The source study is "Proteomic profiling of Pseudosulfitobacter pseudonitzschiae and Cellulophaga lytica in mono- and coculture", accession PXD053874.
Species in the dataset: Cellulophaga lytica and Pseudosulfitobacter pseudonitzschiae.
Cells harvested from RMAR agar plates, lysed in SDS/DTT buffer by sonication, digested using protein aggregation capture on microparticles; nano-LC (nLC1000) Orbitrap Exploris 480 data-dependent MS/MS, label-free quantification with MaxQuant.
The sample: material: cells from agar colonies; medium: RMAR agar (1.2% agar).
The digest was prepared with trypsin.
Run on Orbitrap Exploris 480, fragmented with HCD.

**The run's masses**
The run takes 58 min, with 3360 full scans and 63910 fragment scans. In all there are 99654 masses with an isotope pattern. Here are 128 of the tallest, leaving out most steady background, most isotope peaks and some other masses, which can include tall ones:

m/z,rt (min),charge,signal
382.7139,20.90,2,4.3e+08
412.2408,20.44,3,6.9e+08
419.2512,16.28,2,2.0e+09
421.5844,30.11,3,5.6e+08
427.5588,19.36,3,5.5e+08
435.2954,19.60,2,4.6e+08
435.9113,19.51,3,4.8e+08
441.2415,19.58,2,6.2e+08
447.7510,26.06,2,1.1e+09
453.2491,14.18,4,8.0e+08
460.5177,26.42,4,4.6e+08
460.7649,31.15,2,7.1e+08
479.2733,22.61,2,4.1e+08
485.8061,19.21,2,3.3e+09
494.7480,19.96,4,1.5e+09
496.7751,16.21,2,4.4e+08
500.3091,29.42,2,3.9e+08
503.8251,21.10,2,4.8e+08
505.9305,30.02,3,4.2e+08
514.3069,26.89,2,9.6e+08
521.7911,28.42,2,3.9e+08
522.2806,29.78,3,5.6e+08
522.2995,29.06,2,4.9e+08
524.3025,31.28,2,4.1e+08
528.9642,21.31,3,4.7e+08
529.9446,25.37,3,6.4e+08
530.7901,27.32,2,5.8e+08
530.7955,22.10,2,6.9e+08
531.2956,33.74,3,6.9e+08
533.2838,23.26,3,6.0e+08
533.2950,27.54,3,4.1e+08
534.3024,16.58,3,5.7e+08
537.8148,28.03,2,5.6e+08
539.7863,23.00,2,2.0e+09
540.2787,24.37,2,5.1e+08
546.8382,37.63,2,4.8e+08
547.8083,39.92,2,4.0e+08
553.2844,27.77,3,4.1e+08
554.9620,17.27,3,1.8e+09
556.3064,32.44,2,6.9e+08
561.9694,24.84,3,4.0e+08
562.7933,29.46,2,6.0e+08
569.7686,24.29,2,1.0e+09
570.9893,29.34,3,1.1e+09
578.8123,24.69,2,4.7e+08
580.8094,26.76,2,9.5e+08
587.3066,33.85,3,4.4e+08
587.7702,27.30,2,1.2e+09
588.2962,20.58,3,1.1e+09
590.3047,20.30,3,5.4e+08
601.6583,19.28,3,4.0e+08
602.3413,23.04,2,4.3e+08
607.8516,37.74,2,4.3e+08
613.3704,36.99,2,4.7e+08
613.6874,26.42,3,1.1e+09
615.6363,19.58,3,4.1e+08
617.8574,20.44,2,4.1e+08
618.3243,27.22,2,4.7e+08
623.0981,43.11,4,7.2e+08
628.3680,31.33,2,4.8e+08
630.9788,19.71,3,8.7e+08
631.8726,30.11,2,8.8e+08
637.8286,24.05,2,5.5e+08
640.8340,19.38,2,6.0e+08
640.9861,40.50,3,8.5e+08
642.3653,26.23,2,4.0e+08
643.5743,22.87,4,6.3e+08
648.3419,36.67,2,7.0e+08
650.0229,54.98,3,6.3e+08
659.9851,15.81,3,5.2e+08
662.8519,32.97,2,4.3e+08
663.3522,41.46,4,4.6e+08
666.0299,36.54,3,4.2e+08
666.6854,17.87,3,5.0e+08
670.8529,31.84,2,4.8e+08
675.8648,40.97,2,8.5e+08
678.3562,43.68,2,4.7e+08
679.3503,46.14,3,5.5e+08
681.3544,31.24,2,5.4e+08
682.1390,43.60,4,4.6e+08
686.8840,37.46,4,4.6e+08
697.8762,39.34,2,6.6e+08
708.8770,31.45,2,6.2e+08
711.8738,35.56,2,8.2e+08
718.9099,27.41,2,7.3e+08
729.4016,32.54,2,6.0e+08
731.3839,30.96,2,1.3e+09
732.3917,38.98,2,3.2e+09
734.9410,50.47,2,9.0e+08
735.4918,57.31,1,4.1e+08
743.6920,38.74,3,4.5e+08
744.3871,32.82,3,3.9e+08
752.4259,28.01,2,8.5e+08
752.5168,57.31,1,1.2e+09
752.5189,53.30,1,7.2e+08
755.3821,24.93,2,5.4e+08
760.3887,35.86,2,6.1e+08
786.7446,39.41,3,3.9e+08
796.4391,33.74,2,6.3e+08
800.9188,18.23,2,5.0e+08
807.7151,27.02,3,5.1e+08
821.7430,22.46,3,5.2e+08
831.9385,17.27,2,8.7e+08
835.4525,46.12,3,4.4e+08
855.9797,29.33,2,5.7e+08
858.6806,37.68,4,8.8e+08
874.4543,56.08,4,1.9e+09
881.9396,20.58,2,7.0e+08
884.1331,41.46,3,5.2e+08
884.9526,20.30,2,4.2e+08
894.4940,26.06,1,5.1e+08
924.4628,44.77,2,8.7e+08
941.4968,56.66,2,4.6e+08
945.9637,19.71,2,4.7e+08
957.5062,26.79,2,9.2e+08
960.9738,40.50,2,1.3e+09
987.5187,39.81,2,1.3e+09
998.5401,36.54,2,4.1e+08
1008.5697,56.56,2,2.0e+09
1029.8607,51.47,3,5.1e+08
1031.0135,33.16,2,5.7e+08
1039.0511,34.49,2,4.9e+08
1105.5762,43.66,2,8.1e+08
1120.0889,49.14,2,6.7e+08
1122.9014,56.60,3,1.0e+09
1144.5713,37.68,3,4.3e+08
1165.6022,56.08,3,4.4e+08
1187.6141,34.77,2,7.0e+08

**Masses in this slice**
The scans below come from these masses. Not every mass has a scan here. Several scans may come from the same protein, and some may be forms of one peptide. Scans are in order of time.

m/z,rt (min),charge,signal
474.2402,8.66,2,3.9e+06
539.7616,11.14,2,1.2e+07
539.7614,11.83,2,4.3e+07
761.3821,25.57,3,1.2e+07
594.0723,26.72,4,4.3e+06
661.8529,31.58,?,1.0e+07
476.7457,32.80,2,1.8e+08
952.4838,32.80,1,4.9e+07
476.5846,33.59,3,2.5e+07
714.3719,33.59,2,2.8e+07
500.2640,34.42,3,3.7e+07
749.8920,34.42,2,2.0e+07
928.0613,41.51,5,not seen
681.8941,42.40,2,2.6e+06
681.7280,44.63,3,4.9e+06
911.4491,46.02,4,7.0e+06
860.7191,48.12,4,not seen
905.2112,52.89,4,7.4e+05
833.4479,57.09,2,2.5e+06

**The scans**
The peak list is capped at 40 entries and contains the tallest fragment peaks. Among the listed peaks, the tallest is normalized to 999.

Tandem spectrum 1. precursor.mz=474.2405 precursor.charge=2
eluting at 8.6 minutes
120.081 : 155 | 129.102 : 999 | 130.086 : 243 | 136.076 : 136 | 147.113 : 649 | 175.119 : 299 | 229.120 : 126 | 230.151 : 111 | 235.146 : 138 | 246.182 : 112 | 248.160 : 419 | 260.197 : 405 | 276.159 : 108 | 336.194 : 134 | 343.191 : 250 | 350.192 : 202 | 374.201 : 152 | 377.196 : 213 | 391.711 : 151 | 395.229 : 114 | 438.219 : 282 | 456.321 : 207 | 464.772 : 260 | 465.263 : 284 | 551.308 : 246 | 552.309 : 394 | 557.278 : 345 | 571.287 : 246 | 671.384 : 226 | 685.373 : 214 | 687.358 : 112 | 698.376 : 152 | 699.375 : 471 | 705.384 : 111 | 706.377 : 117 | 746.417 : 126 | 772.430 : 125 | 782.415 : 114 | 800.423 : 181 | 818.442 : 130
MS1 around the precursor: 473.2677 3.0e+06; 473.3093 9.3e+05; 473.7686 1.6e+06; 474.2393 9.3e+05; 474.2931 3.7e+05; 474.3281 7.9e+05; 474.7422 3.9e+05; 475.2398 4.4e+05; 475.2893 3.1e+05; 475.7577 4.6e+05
Sequences that fit:
  AERVDMAR | doubtful, 35%
Protein: Aconitate hydratase A (Celly_0466, F0R9H9), if the peptide is right
Fragment annotation:
- 175.119: y1
- 377.196: y3
- 374.201: y6 2+
- 571.287: b5

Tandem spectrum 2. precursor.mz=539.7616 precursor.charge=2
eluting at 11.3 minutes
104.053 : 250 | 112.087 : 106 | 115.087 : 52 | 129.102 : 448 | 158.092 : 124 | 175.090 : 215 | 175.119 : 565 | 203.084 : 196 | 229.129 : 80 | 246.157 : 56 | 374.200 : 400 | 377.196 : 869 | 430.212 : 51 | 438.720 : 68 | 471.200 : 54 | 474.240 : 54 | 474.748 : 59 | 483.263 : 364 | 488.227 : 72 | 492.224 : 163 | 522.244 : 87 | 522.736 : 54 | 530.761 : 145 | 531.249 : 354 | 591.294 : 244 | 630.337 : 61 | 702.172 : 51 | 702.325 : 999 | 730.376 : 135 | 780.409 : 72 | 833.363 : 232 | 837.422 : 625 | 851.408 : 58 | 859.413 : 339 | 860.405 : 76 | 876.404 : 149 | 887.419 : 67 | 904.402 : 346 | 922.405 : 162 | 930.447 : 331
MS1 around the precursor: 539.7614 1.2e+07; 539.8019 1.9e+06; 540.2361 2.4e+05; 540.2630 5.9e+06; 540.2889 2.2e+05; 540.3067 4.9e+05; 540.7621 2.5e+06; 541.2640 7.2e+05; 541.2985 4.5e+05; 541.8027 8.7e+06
Sequences that fit:
  MAERVDMAR | confident, 99%
Protein: Aconitate hydratase A (Celly_0466, F0R9H9)
Fragment annotation:
- 175.119: y1
- 246.157: y2
- 377.196: y3
- 492.224: y4
- 591.294: y5
- 374.200: y6 2+
- 438.720: y7 2+
- 474.240: y8 2+
- 203.084: b2
- 488.227: b4
- 702.325: b6
- 833.363: b7
- 904.402: b8
- 158.092: y1-NH3
- 229.129: y2-NH3
- 730.376: y6-NH3
- 859.413: y7-NH3
- 430.212: y7-NH3 2+
- 930.447: y8-NH3
- 471.200: b4-NH3
- 175.090: a2
- 876.404: a8
- 530.761: parent-H2O 2+
- 531.249: parent-NH3 2+
- 104.053: Imm-M
- 112.087: Imm-R-NH3

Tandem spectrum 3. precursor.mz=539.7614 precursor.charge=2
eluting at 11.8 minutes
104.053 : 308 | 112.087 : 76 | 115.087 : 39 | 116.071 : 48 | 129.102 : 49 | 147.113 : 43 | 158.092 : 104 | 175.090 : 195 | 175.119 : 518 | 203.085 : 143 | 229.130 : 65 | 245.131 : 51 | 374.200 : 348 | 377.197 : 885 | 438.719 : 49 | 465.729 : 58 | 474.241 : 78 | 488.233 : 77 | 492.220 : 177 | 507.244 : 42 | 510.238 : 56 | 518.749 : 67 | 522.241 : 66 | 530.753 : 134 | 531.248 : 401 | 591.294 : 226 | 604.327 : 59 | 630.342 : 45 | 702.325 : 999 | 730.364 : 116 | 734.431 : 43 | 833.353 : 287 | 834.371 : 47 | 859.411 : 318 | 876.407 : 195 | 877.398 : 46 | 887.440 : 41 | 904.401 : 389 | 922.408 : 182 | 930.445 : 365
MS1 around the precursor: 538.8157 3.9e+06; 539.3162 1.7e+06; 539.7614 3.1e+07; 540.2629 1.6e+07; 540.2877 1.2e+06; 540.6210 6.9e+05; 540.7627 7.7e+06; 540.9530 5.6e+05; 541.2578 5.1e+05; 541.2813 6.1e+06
The same precursor as scan 2. Recurring here: that scan's b8, y1, y3, y4, y5, y6 2+, y7 2+ and y8 2+.
Sequences that fit:
  MAERVDMAR | confident, 99%
Protein: Aconitate hydratase A (Celly_0466, F0R9H9)
Fragment annotation:
- 175.119: y1
- 377.197: y3
- 492.220: y4
- 591.294: y5
- 374.200: y6 2+
- 438.719: y7 2+
- 474.241: y8 2+
- 203.085: b2
- 488.233: b4
- 702.325: b6
- 904.401: b8
- 158.092: y1-NH3
- 229.130: y2-NH3
- 730.364: y6-NH3
- 859.411: y7-NH3
- 930.445: y8-NH3
- 465.729: y8-NH3 2+
- 175.090: a2
- 876.407: a8
- 530.753: parent-H2O 2+
- 531.248: parent-NH3 2+
- 104.053: Imm-M
- 112.087: Imm-R-NH3

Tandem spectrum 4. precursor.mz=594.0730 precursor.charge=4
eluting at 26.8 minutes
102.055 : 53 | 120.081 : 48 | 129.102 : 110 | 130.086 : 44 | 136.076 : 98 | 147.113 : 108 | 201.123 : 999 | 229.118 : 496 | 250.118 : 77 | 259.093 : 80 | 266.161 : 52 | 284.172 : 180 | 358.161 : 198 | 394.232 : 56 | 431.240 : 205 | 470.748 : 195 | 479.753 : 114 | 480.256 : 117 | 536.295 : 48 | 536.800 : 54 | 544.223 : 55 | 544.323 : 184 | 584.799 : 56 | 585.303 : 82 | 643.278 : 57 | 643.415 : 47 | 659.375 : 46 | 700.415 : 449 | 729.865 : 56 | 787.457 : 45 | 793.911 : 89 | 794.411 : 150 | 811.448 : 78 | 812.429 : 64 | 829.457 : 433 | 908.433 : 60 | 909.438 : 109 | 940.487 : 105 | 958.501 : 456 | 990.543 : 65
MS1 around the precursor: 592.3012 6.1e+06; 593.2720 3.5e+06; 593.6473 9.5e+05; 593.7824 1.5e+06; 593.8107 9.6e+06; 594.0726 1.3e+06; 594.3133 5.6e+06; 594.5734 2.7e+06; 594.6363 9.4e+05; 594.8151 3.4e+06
Sequences that fit:
  MAERVDMAREIVGKPLTLSEK | tentative, 60%
Protein: Aconitate hydratase A (Celly_0466, F0R9H9), if the peptide is right
Fragment annotation:
- 147.113: y1
- 787.457: y7
- 394.232: y7 2+
- 729.865: b13 2+
- 793.911: b14 2+
- 129.102: y1-H2O
- 130.086: y1-NH3
- 102.055: Imm-E
- 794.411: b14 2+ M+1

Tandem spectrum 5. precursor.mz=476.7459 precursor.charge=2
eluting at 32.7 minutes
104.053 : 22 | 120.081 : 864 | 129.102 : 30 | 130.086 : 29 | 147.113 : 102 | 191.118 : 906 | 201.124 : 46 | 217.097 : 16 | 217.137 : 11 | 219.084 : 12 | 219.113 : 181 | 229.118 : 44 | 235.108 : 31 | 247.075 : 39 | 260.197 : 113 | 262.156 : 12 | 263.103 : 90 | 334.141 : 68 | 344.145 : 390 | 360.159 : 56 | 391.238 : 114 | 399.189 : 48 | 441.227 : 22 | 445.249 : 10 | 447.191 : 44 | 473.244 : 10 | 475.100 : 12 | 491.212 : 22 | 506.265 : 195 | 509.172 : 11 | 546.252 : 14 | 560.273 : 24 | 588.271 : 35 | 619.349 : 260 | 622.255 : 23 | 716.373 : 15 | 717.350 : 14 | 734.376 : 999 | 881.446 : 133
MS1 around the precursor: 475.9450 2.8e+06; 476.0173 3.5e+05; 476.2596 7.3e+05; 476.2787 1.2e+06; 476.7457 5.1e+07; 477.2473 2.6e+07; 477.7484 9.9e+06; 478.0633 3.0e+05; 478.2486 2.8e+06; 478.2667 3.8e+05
Sequences that fit:
  AFDIDMIK | confident, 99%
Protein: Aconitate hydratase A (Celly_0466, F0R9H9)
Fragment annotation:
- 147.113: y1
- 260.197: y2
- 391.238: y3
- 506.265: y4
- 619.349: y5
- 734.376: y6
- 881.446: y7
- 441.227: y7 2+
- 219.113: b2
- 334.141: b3
- 129.102: y1-H2O
- 130.086: y1-NH3
- 717.350: y6-NH3
- 191.118: a2
- 201.124: int(DI-CO)
- 229.118: int(DI)
- 235.108: int(FD-CO)
- 247.075: int(DM)
- 263.103: int(FD)
- 344.145: int(DID)
- 360.159: int(IDM)
- 473.244: int(IDMI)
- 491.212: int(FDID)
- 104.053: Imm-M
- 120.081: Imm-F

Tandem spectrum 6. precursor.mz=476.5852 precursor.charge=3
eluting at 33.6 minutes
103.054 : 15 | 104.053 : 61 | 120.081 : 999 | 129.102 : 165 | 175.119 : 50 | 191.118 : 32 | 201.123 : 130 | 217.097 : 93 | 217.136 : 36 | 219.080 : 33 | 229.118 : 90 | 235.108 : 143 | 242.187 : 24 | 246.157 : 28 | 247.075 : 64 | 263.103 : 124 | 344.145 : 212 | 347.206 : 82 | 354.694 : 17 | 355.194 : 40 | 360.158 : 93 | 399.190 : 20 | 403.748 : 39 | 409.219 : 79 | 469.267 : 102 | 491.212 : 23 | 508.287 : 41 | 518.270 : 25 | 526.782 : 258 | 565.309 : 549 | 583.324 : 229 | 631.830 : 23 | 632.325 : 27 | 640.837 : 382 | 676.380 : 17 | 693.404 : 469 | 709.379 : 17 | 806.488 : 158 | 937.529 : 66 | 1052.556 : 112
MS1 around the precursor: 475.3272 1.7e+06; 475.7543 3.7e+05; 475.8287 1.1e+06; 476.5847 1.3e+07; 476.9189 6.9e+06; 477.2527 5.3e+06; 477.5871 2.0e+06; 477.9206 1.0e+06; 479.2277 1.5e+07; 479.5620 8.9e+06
Sequences that fit:
  FDIDMIKGVYAR | confident, 99%
Protein: Aconitate hydratase A (Celly_0466, F0R9H9)
Fragment annotation:
- 175.119: y1
- 246.157: y2
- 409.219: y3
- 508.287: y4
- 565.309: y5
- 693.404: y6
- 347.206: y6 2+
- 806.488: y7
- 403.748: y7 2+
- 937.529: y8
- 469.267: y8 2+
- 1052.556: y9
- 526.782: y9 2+
- 583.324: y10 2+
- 640.837: y11 2+
- 263.103: b2
- 491.212: b4
- 676.380: y6-NH3
- 518.270: y9-NH3 2+
- 631.830: y11-H2O 2+
- 632.325: y11-NH3 2+
- 235.108: a2
- 201.123: int(DI-CO)
- 219.080: int(DM-CO)
- 229.118: int(DI)
- 242.187: int(IK)
- 247.075: int(DM)
- 344.145: int(DID)
- 360.158: int(IDM)
- 104.053: Imm-M
- 120.081: Imm-F

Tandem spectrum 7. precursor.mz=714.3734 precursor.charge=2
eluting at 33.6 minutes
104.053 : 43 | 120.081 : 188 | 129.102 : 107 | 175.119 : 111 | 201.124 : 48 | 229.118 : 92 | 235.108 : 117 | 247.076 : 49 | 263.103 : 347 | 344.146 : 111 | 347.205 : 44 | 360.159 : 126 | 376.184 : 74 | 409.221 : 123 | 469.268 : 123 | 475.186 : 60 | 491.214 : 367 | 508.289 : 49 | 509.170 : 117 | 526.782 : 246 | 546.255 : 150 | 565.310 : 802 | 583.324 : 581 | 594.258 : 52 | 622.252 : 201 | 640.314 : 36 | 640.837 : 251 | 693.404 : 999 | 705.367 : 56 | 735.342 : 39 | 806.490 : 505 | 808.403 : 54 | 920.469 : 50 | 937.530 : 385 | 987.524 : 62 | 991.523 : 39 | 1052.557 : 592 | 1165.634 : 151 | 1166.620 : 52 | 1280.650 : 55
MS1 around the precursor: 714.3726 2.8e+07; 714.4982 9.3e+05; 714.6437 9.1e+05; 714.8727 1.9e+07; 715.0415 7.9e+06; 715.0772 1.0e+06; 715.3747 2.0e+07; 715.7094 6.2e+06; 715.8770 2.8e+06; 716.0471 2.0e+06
Same neutral mass as scan 6, at another charge and at about the same time. The peaks in common include scan 6's y6 2+, y7, y8, y8 2+, y9, y9 2+, y10 2+ and y11 2+.
Sequences that fit:
  FDIDMIKGVYAR | confident, 99%
Protein: Aconitate hydratase A (Celly_0466, F0R9H9)
Fragment annotation:
- 175.119: y1
- 409.221: y3
- 508.289: y4
- 565.310: y5
- 693.404: y6
- 347.205: y6 2+
- 806.490: y7
- 937.530: y8
- 469.268: y8 2+
- 1052.557: y9
- 526.782: y9 2+
- 1165.634: y10
- 583.324: y10 2+
- 640.837: y11 2+
- 263.103: b2
- 376.184: b3
- 491.214: b4
- 622.252: b5
- 735.342: b6
- 235.108: a2
- 594.258: a5
- 705.367: parent-H2O 2+
- 201.124: int(DI-CO)
- 229.118: int(DI)
- 247.076: int(DM)
- 344.146: int(DID)
- 360.159: int(IDM)
- 475.186: int(DIDM)
- 104.053: Imm-M
- 120.081: Imm-F

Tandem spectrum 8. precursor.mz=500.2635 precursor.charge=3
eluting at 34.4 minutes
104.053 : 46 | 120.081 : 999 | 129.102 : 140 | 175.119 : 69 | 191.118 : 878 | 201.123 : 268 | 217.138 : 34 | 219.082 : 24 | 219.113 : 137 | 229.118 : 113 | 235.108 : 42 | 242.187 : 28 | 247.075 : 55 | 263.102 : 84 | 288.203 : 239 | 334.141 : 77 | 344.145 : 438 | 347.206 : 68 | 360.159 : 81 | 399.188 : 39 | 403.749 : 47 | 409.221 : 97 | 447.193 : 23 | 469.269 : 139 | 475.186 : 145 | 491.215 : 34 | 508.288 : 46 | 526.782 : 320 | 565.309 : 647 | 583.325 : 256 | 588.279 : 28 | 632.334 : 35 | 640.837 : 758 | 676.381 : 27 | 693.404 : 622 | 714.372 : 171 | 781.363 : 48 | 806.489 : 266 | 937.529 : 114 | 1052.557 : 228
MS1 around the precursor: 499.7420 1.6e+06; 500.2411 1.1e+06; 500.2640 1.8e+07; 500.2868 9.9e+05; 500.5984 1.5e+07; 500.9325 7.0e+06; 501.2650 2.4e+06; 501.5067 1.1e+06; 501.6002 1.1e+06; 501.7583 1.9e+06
Against scan 6, the neutral mass is about 71.03 Da heavier. Recurring here: that scan's y7, y7 2+, y8, y8 2+, y9, y9 2+, y10 2+ and y11 2+. Shifted by that mass: scan 6's b2 to 334.141 (b3 here).
Sequences that fit:
  AFDIDMIKGVYAR | confident, 99%
Protein: Aconitate hydratase A (Celly_0466, F0R9H9)
Fragment annotation:
- 175.119: y1
- 409.221: y3
- 508.288: y4
- 565.309: y5
- 693.404: y6
- 347.206: y6 2+
- 806.489: y7
- 403.749: y7 2+
- 937.529: y8
- 469.269: y8 2+
- 1052.557: y9
- 526.782: y9 2+
- 583.325: y10 2+
- 640.837: y11 2+
- 714.372: y12 2+
- 219.113: b2
- 334.141: b3
- 676.381: y6-NH3
- 191.118: a2
- 201.123: int(DI-CO)
- 219.082: int(DM-CO)
- 229.118: int(DI)
- 235.108: int(YA)
- 242.187: int(IK)
- 247.075: int(DM)
- 263.102: int(FD)
- 344.145: int(DID)
- 360.159: int(IDM)
- 475.186: int(DIDM)
- 491.215: int(FDID)
- 104.053: Imm-M
- 120.081: Imm-F

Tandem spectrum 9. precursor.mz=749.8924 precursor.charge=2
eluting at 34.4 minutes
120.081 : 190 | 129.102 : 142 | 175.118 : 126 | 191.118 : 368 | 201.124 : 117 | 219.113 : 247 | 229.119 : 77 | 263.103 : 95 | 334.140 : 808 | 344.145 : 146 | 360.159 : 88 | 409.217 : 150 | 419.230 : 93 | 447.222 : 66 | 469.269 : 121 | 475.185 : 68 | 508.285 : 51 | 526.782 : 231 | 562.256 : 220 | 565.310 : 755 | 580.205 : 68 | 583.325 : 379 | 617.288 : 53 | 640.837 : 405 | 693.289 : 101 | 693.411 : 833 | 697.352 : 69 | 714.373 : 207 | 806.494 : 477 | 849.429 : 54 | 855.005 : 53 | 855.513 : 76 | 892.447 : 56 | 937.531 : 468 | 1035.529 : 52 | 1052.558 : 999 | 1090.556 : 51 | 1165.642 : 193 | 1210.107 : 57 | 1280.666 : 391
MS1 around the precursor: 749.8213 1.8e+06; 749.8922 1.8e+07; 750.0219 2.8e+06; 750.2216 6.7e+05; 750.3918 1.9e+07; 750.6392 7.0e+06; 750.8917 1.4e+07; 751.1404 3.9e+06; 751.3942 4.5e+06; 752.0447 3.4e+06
The same neutral mass as scan 8, at another charge and at about the same time. Recurring here: that scan's y7, y8, y8 2+, y9, y9 2+, y10 2+, y11 2+ and y12 2+.
Sequences that fit:
  AFDIDMIKGVYAR | confident, 99%
Protein: Aconitate hydratase A (Celly_0466, F0R9H9)
Fragment annotation:
- 175.118: y1
- 409.217: y3
- 508.285: y4
- 565.310: y5
- 693.411: y6
- 806.494: y7
- 937.531: y8
- 469.269: y8 2+
- 1052.558: y9
- 526.782: y9 2+
- 1165.642: y10
- 583.325: y10 2+
- 1280.666: y11
- 640.837: y11 2+
- 714.373: y12 2+
- 219.113: b2
- 334.140: b3
- 447.222: b4
- 562.256: b5
- 693.289: b6
- 1090.556: b10
- 1035.529: y9-NH3
- 191.118: a2
- 419.230: a4
- 201.124: int(DI-CO)
- 229.119: int(DI)
- 263.103: int(FD)
- 344.145: int(DID)
- 360.159: int(IDM)
- 475.185: int(DIDM)
- 120.081: Imm-F

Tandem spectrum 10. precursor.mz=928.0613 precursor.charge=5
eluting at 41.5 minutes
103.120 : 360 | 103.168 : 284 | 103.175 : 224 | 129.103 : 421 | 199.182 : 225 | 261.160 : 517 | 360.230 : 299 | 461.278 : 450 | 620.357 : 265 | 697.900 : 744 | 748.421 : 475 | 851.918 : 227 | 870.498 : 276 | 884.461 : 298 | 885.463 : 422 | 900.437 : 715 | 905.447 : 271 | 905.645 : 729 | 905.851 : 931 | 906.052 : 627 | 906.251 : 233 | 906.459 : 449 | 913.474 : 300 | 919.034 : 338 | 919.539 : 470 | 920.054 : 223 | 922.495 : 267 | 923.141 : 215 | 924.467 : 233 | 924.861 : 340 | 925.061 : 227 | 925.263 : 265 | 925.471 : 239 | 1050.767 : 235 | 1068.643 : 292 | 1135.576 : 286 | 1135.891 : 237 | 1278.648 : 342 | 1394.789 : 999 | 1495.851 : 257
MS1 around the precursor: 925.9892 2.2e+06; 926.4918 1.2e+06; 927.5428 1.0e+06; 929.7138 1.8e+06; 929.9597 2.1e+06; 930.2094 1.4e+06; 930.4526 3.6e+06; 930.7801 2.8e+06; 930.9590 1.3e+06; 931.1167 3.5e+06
Sequences that fit: none found

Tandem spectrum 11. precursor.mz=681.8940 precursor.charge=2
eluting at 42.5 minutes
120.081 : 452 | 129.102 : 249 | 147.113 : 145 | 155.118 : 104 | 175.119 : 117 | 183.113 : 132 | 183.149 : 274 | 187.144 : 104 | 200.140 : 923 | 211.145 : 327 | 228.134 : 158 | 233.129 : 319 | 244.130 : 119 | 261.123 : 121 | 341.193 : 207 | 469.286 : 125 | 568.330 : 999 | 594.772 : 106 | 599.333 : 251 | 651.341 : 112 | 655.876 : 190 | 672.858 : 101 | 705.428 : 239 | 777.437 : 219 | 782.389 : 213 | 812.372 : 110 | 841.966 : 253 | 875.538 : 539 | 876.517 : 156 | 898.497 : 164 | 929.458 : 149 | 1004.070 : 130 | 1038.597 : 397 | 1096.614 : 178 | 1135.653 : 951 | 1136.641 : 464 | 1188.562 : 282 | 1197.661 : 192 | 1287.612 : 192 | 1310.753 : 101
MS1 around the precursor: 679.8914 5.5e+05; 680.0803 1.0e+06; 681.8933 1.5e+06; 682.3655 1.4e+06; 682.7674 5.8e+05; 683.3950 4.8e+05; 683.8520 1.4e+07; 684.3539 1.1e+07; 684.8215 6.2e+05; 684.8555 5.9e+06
Sequences that fit:
  NLPYGLQLGFIK | fairly confident, 90%
Protein: Outer membrane protein beta-barrel domain-containing protein (Celly_1830, F0RC19)
Fragment annotation:
- 147.113: y1
- 705.428: y6
- 875.538: y8
- 1038.597: y9
- 1135.653: y10
- 568.330: y10 2+
- 228.134: b2
- 129.102: y1-H2O
- 200.140: a2
- 183.149: int(LP-CO)
- 211.145: int(LP)
- 233.129: int(PY-CO)
- 261.123: int(PY)
- 120.081: Imm-F
Further peaks fit a co-eluting peptide: LGIHTEMFSDGVLPLIESGVITGEDKVVKHGK (5+, m/z 681.97): y3 341.193, y4 469.286, b6 651.341, b7 782.389, b8 929.458, y10 1096.614, y11 1197.661, b12 1287.612

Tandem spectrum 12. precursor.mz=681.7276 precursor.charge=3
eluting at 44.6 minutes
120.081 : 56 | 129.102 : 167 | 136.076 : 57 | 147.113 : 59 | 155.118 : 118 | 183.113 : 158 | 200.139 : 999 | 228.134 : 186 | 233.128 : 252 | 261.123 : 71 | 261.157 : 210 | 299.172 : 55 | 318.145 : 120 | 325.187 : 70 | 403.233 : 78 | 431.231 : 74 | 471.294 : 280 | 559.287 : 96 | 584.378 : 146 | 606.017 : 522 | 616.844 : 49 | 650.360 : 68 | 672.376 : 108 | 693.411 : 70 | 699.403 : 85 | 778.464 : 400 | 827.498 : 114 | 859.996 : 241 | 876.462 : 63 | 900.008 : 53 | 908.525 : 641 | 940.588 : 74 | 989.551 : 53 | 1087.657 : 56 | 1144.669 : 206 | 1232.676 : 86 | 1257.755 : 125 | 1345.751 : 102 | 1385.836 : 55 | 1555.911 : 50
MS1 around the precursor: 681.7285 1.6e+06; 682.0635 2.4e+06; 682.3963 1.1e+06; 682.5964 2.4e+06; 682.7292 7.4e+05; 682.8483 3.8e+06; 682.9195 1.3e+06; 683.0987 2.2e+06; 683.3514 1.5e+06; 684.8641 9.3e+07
Compared with scan 11, this peptide measures about 680.39 Da heavier. The peaks in common include scan 11's b2 and y1. Shifted by that mass, divided by the ion's charge: that scan's y8 to 1555.911 (y14 here), y10 2+ to 908.525 (y16 2+ here).
Sequences that fit:
  NLPYGLQLGFIKDLPINK | confident, 99%
Protein: Outer membrane protein beta-barrel domain-containing protein (Celly_1830, F0RC19)
Fragment annotation:
- 147.113: y1
- 261.157: y2
- 471.294: y4
- 584.378: y5
- 699.403: y6
- 827.498: y7
- 940.588: y8
- 1087.657: y9
- 1144.669: y10
- 1257.755: y11
- 693.411: y12 2+
- 1555.911: y14
- 778.464: y14 2+
- 859.996: y15 2+
- 908.525: y16 2+
- 606.017: y16 3+
- 228.134: b2
- 325.187: b3
- 129.102: y1-H2O
- 900.008: y16-NH3 2+
- 200.139: a2
- 233.128: int(PY-CO)
- 261.123: int(PY)
- 299.172: int(GLQ)
- 318.145: int(PYG)
- 431.231: int(LPYG)
- 559.287: int(PYGLQ)
- 672.376: int(PYGLQL)
- 120.081: Imm-F
- 136.076: Imm-Y

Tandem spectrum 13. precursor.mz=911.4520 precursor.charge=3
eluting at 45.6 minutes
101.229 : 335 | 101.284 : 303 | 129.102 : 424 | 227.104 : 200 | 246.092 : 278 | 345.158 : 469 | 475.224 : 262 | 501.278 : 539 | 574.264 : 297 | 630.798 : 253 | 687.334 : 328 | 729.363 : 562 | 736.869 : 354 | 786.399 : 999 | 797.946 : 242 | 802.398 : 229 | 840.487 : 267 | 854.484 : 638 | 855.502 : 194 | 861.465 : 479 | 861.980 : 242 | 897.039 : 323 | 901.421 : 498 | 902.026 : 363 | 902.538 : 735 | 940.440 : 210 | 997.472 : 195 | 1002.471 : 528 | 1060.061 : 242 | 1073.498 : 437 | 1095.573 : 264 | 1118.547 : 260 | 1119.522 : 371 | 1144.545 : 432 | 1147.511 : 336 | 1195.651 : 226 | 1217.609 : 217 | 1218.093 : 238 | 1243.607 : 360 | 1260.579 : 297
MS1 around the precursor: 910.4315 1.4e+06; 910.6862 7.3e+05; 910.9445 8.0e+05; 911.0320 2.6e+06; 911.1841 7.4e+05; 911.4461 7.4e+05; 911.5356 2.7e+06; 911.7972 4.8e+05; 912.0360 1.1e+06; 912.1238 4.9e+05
Sequences that fit: none found

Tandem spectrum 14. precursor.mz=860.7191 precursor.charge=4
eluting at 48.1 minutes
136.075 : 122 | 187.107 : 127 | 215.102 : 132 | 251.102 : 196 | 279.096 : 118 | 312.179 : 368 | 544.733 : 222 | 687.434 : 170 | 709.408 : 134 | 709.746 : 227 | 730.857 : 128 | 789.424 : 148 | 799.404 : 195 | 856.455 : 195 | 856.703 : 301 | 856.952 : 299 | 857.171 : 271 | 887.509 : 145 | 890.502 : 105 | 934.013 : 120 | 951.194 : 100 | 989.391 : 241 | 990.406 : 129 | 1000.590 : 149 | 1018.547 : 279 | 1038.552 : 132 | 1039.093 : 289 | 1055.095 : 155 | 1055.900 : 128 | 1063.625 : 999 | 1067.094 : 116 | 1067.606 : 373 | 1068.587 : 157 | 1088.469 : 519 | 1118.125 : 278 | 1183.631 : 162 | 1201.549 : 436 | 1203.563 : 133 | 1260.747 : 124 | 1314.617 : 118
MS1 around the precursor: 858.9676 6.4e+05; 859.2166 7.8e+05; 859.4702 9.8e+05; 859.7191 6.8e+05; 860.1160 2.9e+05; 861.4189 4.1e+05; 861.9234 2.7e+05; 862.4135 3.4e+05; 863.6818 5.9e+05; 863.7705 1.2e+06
Sequences that fit: not identified

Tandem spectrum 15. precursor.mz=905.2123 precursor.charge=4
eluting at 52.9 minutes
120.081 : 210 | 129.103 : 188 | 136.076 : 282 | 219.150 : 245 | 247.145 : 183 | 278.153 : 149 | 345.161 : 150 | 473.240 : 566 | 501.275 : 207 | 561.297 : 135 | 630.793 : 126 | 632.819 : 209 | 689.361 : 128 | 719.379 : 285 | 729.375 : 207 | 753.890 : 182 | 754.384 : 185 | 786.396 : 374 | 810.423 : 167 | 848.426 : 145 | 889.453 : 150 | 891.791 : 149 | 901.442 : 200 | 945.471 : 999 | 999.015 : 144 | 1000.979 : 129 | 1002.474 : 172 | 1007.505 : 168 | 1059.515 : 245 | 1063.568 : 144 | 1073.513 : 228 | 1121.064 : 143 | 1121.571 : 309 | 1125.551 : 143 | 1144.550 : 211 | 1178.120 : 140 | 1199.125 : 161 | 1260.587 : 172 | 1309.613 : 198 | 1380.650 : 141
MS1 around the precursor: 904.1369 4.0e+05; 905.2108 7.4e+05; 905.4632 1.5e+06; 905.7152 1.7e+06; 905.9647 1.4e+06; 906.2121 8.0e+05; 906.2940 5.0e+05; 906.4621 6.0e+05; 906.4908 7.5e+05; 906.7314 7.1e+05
Sequences that fit: no peptide assigned

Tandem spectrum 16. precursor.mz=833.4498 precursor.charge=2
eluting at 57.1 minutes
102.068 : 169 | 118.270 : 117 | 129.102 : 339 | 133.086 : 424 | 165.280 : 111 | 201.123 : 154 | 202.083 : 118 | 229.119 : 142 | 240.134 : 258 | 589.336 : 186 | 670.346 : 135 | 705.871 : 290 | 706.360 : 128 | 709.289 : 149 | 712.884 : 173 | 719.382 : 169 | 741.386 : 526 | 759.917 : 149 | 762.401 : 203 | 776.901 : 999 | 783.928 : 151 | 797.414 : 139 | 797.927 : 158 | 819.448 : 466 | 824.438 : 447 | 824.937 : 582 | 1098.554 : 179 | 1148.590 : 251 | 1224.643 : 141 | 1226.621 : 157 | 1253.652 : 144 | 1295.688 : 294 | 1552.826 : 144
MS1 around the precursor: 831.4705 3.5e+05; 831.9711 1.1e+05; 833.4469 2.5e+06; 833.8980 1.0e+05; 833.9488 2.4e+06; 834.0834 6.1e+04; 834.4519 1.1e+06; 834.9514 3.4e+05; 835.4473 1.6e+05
Sequences that fit: no reliable match

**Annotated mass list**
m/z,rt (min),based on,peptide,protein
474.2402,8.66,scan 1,AERVDMAR (only a guess),"Aconitate hydratase A (F0R9H9), if the peptide is right"
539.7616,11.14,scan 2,MAERVDMAR,Aconitate hydratase A (F0R9H9)
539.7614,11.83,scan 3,MAERVDMAR,Aconitate hydratase A (F0R9H9)
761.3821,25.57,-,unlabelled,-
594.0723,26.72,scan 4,MAERVDMAREIVGKPLTLSEK (uncertain),"Aconitate hydratase A (F0R9H9), if the peptide is right"
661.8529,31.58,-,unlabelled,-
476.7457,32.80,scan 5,AFDIDMIK,Aconitate hydratase A (F0R9H9)
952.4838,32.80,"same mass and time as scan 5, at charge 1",AFDIDMIK,Aconitate hydratase A (F0R9H9)
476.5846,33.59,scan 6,FDIDMIKGVYAR,Aconitate hydratase A (F0R9H9)
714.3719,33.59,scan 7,FDIDMIKGVYAR,Aconitate hydratase A (F0R9H9)
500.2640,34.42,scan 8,AFDIDMIKGVYAR,Aconitate hydratase A (F0R9H9)
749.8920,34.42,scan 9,AFDIDMIKGVYAR,Aconitate hydratase A (F0R9H9)
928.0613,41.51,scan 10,unlabelled,-
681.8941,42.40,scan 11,NLPYGLQLGFIK,Outer membrane protein beta-barrel domain-containing protein (F0RC19)
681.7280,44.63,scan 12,NLPYGLQLGFIKDLPINK,Outer membrane protein beta-barrel domain-containing protein (F0RC19)
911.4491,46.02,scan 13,unlabelled,-
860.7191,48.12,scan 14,unlabelled,-
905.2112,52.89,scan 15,unlabelled,-
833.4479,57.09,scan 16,unlabelled,-

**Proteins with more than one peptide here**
- Scans 2, 3, 5, 6, 7, 8 and 9: 4 peptides of Aconitate hydratase A (Celly_0466, F0R9H9). These scans cover residues 2-23 of its 755 residues. Scans 1 and 4 may belong here too.
- Scans 11 and 12: 2 peptides of Outer membrane protein beta-barrel domain-containing protein (Celly_1830, F0RC19). These scans cover residues 51-68 of its 222 residues.